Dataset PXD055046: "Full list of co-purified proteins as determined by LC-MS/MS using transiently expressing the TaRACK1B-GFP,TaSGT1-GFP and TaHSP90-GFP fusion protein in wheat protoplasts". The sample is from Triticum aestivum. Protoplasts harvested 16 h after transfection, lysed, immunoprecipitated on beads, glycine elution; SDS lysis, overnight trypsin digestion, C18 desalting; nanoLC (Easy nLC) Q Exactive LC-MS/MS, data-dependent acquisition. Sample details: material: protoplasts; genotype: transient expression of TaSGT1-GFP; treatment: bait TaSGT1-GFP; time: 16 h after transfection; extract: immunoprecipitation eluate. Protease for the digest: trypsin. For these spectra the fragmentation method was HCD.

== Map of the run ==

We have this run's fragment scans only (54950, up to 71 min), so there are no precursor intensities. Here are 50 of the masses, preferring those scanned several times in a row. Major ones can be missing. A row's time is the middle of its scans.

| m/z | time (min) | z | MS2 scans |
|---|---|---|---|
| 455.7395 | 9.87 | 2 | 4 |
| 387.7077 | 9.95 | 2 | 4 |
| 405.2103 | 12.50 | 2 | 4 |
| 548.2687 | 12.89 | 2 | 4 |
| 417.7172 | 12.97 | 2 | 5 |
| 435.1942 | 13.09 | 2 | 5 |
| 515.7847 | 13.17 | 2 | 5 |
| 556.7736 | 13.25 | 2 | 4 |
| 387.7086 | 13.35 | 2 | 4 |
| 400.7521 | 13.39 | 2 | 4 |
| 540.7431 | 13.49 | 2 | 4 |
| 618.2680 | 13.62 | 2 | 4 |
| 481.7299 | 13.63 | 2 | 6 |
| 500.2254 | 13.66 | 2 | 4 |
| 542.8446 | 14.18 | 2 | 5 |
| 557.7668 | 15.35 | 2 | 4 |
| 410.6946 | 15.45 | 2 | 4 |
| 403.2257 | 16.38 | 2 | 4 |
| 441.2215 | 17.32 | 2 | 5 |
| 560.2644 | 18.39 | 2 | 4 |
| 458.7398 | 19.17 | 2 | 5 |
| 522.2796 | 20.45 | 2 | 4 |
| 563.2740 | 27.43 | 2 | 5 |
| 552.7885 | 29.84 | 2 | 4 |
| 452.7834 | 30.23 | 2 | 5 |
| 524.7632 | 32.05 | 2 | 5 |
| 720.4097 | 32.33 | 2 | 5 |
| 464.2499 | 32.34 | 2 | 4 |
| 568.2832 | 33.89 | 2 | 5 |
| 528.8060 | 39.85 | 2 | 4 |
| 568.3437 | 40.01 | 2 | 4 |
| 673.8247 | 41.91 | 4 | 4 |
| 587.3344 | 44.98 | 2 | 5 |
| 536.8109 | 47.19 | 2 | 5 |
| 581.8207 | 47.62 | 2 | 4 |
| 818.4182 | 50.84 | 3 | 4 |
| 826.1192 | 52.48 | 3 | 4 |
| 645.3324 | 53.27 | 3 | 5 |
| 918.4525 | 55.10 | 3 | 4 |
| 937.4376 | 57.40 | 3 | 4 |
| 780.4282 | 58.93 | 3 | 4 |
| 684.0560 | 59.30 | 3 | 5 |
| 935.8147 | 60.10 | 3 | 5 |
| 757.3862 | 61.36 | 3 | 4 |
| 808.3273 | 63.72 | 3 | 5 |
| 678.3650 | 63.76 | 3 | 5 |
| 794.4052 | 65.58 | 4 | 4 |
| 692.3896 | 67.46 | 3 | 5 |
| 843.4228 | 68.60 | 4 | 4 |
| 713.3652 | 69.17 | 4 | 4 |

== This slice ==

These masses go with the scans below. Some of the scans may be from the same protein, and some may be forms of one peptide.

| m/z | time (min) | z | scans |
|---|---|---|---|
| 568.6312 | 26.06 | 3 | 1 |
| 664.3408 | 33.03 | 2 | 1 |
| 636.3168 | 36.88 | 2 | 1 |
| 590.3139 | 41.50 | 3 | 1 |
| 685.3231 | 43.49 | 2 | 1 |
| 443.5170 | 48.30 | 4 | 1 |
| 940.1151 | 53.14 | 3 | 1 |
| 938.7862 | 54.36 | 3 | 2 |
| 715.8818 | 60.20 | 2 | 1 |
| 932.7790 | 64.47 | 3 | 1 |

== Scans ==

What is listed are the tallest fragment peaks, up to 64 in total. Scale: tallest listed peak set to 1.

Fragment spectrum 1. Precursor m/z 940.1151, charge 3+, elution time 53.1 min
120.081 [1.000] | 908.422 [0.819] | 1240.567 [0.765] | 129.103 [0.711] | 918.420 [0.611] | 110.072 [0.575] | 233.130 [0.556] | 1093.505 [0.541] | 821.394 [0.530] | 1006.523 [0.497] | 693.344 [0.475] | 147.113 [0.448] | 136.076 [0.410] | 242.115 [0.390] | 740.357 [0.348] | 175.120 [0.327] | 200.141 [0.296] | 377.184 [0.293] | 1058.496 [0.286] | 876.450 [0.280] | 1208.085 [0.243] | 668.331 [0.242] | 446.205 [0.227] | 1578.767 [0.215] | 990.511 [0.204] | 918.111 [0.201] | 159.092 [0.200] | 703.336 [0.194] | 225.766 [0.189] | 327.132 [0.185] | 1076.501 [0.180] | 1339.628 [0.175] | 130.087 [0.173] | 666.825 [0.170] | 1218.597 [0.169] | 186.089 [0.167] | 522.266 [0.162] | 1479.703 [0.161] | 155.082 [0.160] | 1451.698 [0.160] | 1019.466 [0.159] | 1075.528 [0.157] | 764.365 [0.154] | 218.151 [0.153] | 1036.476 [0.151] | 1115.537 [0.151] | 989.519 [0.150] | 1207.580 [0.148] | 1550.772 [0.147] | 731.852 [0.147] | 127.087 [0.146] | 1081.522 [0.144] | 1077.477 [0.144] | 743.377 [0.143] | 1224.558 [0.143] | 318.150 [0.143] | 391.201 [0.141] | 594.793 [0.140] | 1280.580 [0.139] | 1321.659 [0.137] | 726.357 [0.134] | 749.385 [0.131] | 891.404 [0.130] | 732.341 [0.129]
Fragment assignments: {"y1 +K": 147.113, "y2 +A": 218.151, "y4 +NW[Trp->Kynurenin]": 522.266, "y6 +GN": 693.344, "y7 +A": 764.365, "y8 +G": 821.394, "y9 +S": 908.422, "y10 +Q": 1036.476, "y11 +G": 1093.505, "y12 +F": 1240.567, "y13 +V": 1339.628, "y19^2": 1058.496, "y22^2 +GQI": 1207.580, "b3 +SGP": 242.115, "b7": 703.336, "b9 +FR": 1006.523, "b11 +PD": 1218.597, "b12^2 +N": 666.825, "b13 +F": 1479.703, "b13^2": 740.357, "b14 +V": 1578.767, "y1-H2O": 129.103, "y1-NH3": 130.087, "y2-H2O": 200.141, "y3-NH3": 391.201, "y9-NH3": 891.404, "y9-NH3^2": 446.205, "y10-NH3": 1019.466, "y23-NH3^2": 1280.580, "b13-NH3^2": 731.852, "a14": 1550.772, "GP-CO internal": 127.087, "GP internal": 155.082, "GQ internal": 186.089, "PDN internal": 327.132, "imm(F)": 120.081, "imm(Y)": 136.076, "imm(W)": 159.092, "y22^2+i": 1208.085}
Peptide candidates:
#1 SGPYGQIFRPDNFVFGQSGAGNNW[Trp->Kynurenin]AK - 90%

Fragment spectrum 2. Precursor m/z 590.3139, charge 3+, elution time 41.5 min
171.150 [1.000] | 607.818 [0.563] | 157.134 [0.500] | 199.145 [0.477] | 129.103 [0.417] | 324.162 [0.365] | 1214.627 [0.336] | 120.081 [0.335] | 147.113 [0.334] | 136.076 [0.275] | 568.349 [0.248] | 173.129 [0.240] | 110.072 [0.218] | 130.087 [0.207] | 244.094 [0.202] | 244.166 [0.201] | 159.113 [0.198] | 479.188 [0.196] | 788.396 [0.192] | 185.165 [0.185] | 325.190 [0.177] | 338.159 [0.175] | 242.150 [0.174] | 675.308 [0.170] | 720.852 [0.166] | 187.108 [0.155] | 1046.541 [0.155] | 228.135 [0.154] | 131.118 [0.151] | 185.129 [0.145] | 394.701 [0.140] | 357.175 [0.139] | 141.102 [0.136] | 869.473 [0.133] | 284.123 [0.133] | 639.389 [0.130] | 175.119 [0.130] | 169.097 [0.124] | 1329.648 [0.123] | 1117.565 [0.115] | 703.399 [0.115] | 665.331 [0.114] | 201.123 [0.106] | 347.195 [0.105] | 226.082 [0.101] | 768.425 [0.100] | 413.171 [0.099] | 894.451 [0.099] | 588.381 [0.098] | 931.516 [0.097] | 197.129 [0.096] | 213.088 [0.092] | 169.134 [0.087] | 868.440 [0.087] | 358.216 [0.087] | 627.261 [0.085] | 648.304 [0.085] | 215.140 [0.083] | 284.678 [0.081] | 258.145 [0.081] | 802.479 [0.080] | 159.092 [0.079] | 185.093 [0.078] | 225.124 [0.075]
Fragment assignments: {"y1 +K": 147.113, "y3 +AE": 347.195, "y5 +KL": 588.381, "y6 +D": 703.399, "y7 +V": 802.479, "y8 +E": 931.516, "y9 +D": 1046.541, "y10 +A": 1117.565, "y11 +P": 1214.627, "y11^2": 607.818, "y12 +D": 1329.648, "y12^2": 665.331, "b2 +VV": 199.145, "y1-H2O": 129.103, "y1-NH3": 130.087, "y2-H2O": 258.145, "y13-NH3^2": 720.852, "a2": 171.150, "DPA internal": 284.123, "IQD internal": 357.175, "PADE internal": 413.171, "PADEVD internal": 627.261}
Peptide candidates:
#1 VVIQDPADEVDKLAEK - 99%

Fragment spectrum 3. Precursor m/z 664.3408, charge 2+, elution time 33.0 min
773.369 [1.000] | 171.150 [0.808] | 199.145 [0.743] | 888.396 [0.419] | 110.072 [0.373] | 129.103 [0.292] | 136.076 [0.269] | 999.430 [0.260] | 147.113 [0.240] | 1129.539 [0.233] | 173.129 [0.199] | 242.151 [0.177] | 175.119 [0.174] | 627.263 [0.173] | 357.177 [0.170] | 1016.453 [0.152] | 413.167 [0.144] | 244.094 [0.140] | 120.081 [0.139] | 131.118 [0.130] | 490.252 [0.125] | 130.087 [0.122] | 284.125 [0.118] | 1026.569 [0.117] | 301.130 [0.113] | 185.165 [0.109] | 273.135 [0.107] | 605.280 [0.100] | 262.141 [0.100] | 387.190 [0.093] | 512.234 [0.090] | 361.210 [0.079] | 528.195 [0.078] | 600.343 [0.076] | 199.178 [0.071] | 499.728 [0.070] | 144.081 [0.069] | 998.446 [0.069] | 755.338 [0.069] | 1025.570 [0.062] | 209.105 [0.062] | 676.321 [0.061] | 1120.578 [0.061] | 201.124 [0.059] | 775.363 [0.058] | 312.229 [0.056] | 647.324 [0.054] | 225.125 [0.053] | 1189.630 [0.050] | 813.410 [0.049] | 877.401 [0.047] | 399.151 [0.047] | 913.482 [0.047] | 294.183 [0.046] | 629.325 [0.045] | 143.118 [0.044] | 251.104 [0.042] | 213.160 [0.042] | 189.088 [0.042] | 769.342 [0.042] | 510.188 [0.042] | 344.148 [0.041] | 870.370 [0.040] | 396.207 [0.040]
Against scan 2, this peptide measures about 441.25 Da lighter. The peaks in common include scan 2's b2 and y1. Moved by the same mass: scan 2's y6 to 262.141 (y2 here), y8 to 490.252 (y4 here), y9 to 605.280 (y5 here), y10 to 676.321 (y6 here), y11 to 773.369 (y7 here).
Fragment assignments: {"y1 +K": 147.113, "y2 +D": 262.141, "y3 +V": 361.210, "y4 +E": 490.252, "y5 +D": 605.280, "y6 +A": 676.321, "y7 +P": 773.369, "y7^2": 387.190, "y8 +D": 888.396, "y9 +Q": 1016.453, "y10 +I": 1129.539, "b2 +VV": 199.145, "b3 +I": 312.229, "y1-H2O": 129.103, "y1-NH3": 130.087, "y9-H2O": 998.446, "y9-NH3": 999.430, "y9-H2O^2": 499.728, "a2": 171.150, "VI-CO internal": 185.165, "VI internal": 213.160, "IQ internal": 242.151, "QD internal": 244.094, "DPA internal": 284.125, "DEV internal": 344.148, "IQD internal": 357.177, "DPAD internal": 399.151, "PADE internal": 413.167, "PADEV internal": 512.234, "PADEVD internal": 627.263}
Peptide candidates:
#1 VVIQDPADEVDK - 99%

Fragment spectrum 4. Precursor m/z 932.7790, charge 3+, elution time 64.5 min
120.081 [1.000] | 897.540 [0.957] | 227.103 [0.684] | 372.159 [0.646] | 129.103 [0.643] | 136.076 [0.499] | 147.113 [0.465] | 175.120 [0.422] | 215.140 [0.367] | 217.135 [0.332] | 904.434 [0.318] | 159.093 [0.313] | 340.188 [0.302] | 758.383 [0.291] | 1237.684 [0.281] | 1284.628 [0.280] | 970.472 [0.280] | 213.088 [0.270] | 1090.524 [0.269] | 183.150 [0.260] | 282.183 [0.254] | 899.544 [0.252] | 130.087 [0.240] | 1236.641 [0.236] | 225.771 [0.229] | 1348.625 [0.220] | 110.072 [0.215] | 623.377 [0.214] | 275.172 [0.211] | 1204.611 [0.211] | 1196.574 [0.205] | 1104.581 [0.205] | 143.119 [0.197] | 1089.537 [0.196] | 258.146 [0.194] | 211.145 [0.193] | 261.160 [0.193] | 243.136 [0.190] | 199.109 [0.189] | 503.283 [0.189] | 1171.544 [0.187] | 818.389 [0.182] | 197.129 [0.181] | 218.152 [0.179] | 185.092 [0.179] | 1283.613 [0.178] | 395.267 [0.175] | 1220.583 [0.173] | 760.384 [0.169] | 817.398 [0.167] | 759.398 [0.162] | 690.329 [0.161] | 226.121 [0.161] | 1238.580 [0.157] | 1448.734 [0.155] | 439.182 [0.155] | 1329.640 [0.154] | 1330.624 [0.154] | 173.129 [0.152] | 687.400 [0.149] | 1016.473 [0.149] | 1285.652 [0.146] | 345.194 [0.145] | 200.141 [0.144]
Fragment assignments: {"y1 +K": 147.113, "y2 +A": 218.152, "y7": 760.384, "y8 +G": 817.398, "y9 +S": 904.434, "y22^2": 1196.574, "y1-H2O": 129.103, "y1-NH3": 130.087, "y2-H2O": 200.141, "imm(F)": 120.081, "imm(Y)": 136.076, "imm(W)": 159.093}
Peptide candidates:
#1 SGPYGQIFRPD[Dehydrated]NFVFGQSGAGNNWAK - 25%
#2 S[Dehydrated]GPYGQIFRPDNFVFGQSGAGNNWAK - 5%

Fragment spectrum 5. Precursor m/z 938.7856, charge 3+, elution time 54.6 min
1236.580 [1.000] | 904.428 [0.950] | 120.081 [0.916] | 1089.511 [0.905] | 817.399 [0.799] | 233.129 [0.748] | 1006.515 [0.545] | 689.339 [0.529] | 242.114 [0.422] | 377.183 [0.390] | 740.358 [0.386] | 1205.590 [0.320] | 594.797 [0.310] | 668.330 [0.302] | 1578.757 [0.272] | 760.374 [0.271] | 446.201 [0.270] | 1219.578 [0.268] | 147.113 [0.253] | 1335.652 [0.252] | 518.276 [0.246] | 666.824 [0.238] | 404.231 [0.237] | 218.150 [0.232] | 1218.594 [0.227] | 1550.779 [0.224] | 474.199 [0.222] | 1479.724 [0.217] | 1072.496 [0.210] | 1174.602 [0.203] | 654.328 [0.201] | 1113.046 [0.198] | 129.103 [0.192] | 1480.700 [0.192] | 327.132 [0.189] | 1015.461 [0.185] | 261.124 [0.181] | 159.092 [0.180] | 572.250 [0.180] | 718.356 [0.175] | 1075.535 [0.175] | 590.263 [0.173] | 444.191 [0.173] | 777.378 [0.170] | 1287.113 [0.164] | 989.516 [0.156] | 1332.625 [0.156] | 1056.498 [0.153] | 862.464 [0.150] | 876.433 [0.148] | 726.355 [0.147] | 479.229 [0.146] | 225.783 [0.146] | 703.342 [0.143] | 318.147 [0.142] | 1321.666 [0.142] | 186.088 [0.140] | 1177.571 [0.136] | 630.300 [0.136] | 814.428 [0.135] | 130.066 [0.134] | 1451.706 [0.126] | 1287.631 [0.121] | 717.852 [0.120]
Relative to scan 1, this peptide measures about 3.99 Da lighter. Shared peaks include that scan's b9, b11, b12^2, b13, b13^2, b14, y1 and y2. Moved by the same mass: that scan's y4 to 518.276, y6 to 689.339, y7 to 760.374, y8 to 817.399, y9 to 904.428.
Fragment assignments: {"y1 +K": 147.113, "y2 +A": 218.150, "y3 +W": 404.231, "y4 +N": 518.276, "y6 +GN": 689.339, "y7 +A": 760.374, "y8 +G": 817.399, "y9 +S": 904.428, "y11 +GQ": 1089.511, "y12 +F": 1236.580, "y13 +V": 1335.652, "y13^2": 668.330, "y19^2": 1056.498, "y20^2 +I": 1113.046, "y22^2 +GQ": 1205.590, "y23^2 +Y": 1287.113, "b3 +SGP": 242.114, "b6 +YGQ": 590.263, "b7 +I": 703.342, "b9 +FR": 1006.515, "b11 +PD": 1218.594, "b12 +N": 1332.625, "b12^2": 666.824, "b13 +F": 1479.724, "b13^2": 740.358, "b14 +V": 1578.757, "y1-H2O": 129.103, "y10-NH3": 1015.461, "y11-NH3": 1072.496, "b5-H2O": 444.191, "b6-H2O": 572.250, "a13": 1451.706, "a14": 1550.779, "GQ internal": 186.088, "PY-CO internal": 233.129, "PY internal": 261.124, "GPY internal": 318.147, "PDN internal": 327.132, "PDNF internal": 474.199, "imm(F)": 120.081, "imm(W)": 159.092}
Peptide candidates:
#1 SGPYGQIFRPDNFVFGQSGAGNNWAK - 99%

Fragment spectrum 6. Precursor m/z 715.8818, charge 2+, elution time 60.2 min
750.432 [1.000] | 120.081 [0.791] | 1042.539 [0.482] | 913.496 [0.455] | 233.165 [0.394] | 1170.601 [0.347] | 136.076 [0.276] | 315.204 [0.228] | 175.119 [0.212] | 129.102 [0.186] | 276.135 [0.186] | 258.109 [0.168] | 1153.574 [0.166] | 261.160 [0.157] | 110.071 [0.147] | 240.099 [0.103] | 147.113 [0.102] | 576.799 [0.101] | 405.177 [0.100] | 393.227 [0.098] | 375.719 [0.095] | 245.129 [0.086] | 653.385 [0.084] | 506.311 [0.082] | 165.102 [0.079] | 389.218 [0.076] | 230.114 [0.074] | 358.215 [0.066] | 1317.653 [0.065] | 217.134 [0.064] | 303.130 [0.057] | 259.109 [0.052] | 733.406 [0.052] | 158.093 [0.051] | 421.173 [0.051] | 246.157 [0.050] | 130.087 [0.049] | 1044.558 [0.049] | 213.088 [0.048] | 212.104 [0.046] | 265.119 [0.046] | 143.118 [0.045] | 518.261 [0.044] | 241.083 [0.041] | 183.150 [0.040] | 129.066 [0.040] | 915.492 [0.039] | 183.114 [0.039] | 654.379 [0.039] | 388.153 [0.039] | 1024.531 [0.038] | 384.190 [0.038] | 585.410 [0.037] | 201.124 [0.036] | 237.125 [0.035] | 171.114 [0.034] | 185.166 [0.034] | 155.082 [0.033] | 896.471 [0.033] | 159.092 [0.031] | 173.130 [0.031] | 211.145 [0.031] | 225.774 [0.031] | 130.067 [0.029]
Fragment assignments: {"y1 +R": 175.119, "y2 +A": 246.157, "y3 +F": 393.227, "y4 +L": 506.311, "y5 +F": 653.385, "y6 +P": 750.432, "y6^2": 375.719, "y7 +Y": 913.496, "y8 +E": 1042.539, "y9 +Q": 1170.601, "y10 +F": 1317.653, "b2 +IF": 261.160, "b3 +Q": 389.218, "b4 +E": 518.261, "y1-NH3": 158.093, "y6-NH3": 733.406, "y7-NH3": 896.471, "y8-H2O": 1024.531, "y9-NH3": 1153.574, "y9-H2O^2": 576.799, "a2": 233.165, "PF-CO internal": 217.134, "QE-CO internal": 230.114, "QE-H2O internal": 240.099, "PF internal": 245.129, "QE internal": 258.109, "FQ internal": 276.135, "PFL internal": 358.215, "FQE internal": 405.177, "QEY internal": 421.173, "imm(F)": 120.081, "imm(Y)": 136.076}
Peptide candidates:
#1 IFQEYPFLFAR - 90%

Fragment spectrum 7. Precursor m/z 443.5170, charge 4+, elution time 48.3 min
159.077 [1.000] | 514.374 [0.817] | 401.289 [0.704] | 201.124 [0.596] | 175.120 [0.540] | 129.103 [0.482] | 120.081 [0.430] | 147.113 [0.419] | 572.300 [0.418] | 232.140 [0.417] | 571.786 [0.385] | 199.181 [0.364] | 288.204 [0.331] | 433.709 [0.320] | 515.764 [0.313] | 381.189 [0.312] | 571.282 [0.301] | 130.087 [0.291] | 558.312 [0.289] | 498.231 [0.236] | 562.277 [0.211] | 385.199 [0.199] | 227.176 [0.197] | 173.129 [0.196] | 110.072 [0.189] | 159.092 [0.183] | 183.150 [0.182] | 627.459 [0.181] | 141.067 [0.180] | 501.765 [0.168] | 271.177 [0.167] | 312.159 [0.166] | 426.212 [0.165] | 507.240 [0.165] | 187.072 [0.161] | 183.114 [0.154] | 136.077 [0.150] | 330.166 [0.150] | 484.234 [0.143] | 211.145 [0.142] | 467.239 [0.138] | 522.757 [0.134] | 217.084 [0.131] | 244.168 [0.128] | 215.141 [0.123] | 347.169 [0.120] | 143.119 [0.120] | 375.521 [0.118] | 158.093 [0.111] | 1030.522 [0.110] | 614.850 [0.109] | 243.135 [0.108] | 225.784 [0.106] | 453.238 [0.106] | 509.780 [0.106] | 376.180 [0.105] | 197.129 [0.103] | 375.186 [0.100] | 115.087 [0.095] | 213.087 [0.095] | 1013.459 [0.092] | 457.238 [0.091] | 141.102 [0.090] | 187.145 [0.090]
Fragment assignments: no assignments
Peptide candidates: unknown

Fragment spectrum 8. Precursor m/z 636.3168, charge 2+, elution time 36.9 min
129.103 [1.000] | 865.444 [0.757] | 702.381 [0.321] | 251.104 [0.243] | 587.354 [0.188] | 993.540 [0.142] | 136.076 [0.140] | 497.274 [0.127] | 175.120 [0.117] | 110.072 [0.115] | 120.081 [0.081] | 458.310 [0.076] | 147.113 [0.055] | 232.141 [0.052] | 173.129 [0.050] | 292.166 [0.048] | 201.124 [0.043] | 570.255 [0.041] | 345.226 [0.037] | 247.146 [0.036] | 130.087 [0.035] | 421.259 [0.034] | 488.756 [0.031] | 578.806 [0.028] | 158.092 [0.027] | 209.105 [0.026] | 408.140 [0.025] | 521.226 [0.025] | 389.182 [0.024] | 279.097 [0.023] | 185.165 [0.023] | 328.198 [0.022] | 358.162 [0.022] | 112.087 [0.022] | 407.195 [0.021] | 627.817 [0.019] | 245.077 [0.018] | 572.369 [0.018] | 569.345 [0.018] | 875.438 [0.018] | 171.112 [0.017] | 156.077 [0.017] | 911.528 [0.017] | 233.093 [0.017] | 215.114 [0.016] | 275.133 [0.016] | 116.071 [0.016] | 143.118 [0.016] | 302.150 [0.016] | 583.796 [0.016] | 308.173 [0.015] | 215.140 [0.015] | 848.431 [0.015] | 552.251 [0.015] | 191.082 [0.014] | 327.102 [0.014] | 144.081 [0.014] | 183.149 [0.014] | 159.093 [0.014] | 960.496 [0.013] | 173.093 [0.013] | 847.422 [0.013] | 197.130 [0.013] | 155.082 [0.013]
Fragment assignments: {"y1 +R": 175.120, "y2 +G": 232.141, "y3 +L": 345.226, "y4 +L": 458.310, "y5 +E": 587.354, "y6 +D": 702.381, "y7 +Y": 865.444, "y8 +K": 993.540, "y8^2": 497.274, "y9^2 +Y": 578.806, "b2 +DY": 279.097, "b3 +K": 407.195, "b4 +Y": 570.255, "y1-NH3": 158.092, "y2-NH3": 215.114, "y3-NH3": 328.198, "y5-H2O": 569.345, "y8-NH3^2": 488.756, "b3-H2O": 389.182, "b4-H2O": 552.251, "a2": 251.104, "LG-CO internal": 143.118, "LG internal": 171.112, "DE internal": 245.077, "YK internal": 292.166, "DEL internal": 358.162, "YDE internal": 408.140, "YDEL internal": 521.226, "imm(R-NH3)": 112.087, "imm(Y)": 136.076}
Peptide candidates:
#1 DYKYDELLGR - 99%

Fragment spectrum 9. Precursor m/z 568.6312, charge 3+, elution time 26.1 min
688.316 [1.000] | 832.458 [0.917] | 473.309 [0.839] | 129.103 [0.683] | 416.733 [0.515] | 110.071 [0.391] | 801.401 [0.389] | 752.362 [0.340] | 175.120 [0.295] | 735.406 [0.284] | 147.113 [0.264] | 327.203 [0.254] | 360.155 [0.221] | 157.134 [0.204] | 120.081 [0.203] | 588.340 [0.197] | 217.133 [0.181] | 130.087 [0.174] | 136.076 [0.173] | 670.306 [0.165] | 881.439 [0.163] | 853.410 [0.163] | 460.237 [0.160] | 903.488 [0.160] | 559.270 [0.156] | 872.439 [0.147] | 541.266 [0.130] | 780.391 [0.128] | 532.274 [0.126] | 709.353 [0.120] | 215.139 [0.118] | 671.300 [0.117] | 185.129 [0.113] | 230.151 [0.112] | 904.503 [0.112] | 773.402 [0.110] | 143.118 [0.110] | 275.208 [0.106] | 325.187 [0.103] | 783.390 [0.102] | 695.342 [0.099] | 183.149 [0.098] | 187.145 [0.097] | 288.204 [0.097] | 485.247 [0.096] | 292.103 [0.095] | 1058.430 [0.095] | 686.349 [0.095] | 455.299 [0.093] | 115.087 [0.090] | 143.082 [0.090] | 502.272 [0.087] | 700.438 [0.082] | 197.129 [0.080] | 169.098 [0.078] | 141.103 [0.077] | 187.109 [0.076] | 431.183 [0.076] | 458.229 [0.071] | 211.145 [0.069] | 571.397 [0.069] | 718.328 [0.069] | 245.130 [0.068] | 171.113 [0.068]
Fragment assignments: {"y1 +K": 147.113, "y2 +K": 275.208, "y4 +PT": 473.309, "y5 +D": 588.340, "y6 +F": 735.406, "y7 +P": 832.458, "y7^2": 416.733, "y8 +A": 903.488, "b4": 458.229, "b5 +T": 559.270, "b6 +E": 688.316, "b7 +I": 801.401, "b8 +A": 872.439, "b9^2 +P": 485.247, "y1-H2O": 129.103, "y1-NH3": 130.087, "y4-H2O": 455.299, "b5-H2O": 541.266, "b6-H2O": 670.306, "b7-H2O": 783.390, "a2": 230.151, "a7": 773.402, "AP-CO internal": 141.103, "IA-CO internal": 157.134, "AP internal": 169.098, "IA internal": 185.129, "PF-CO internal": 217.133, "PF internal": 245.130, "PTK internal": 327.203, "PFD internal": 360.155, "PFDPTK internal": 686.349, "imm(F)": 120.081}
Peptide candidates:
#1 KEEATEIAPFDPTKK - 99%

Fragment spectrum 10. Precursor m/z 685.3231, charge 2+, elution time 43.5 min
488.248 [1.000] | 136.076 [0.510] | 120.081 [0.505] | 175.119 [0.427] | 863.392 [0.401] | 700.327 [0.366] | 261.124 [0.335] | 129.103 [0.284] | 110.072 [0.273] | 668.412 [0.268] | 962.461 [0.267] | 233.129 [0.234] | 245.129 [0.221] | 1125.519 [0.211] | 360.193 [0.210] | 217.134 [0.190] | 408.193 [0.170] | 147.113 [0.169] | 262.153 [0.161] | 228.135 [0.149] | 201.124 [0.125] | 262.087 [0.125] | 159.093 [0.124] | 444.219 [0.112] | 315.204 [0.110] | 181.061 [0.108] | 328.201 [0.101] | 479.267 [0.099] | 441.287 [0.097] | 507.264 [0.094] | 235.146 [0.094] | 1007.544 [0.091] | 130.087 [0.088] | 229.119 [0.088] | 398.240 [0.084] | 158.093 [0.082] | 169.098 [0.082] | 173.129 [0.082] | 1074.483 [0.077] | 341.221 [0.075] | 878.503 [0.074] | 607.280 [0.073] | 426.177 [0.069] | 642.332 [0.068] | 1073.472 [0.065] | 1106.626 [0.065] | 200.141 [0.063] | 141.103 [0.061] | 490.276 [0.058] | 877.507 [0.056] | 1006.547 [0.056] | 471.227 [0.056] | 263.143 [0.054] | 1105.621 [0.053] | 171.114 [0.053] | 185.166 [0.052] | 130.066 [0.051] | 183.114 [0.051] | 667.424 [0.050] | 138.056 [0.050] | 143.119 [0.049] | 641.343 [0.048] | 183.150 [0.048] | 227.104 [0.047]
Fragment assignments: {"y1 +R": 175.119, "y2 +S": 262.153, "y4 +PE": 488.248, "y6 +PD": 700.327, "y7 +Y": 863.392, "y8 +V": 962.461, "y9 +Y": 1125.519, "b2 +FP": 245.129, "b3 +Y": 408.193, "b4 +V": 507.264, "y1-NH3": 158.093, "a2": 217.134, "a4": 479.267, "PE internal": 227.104, "PY-CO internal": 233.129, "PY internal": 261.124, "PYV internal": 360.193, "imm(F)": 120.081, "imm(Y)": 136.076}
Peptide candidates:
#1 FPYVYPDPESR - 99%

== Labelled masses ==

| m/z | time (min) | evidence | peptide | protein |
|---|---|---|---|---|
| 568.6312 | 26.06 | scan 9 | KEEATEIAPFDPTKK | Eukaryotic translation initiation factor 2 subunit beta (O24473) |
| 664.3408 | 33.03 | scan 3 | VVIQDPADEVDK | Eukaryotic translation initiation factor 2 subunit beta (O24473) |
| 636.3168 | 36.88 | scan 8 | DYKYDELLGR | Eukaryotic translation initiation factor 2 subunit beta (O24473) |
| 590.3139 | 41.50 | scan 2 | VVIQDPADEVDKLAEK | Eukaryotic translation initiation factor 2 subunit beta (O24473) |
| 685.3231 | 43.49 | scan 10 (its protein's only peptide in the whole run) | FPYVYPDPESR | histidinol-phosphate transaminase (A0A3B6QGT7) (rests on one peptide) |
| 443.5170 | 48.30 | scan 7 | unlabelled | - |
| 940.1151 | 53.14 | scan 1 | SGPYGQIFRPDNFVFGQSGAGNNW[Trp->Kynurenin]AK | TUBB3 |
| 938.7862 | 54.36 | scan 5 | SGPYGQIFRPDNFVFGQSGAGNNWAK | TUBB3 |
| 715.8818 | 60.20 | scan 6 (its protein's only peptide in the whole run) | IFQEYPFLFAR | Vacuolar protein sorting-associated protein 9A (A0A3B6IUD4) (rests on one peptide) |
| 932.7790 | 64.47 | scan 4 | SGPYGQIFRPD[Dehydrated]NFVFGQSGAGNNWAK (only a guess) | TUBB3, if the peptide is right |

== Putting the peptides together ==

- Scans 2, 3, 8 and 9: 4 peptides of Eukaryotic translation initiation factor 2 subunit beta (O24473). These scans cover residues 10-24, 30-45 and 115-124 of its 270 residues.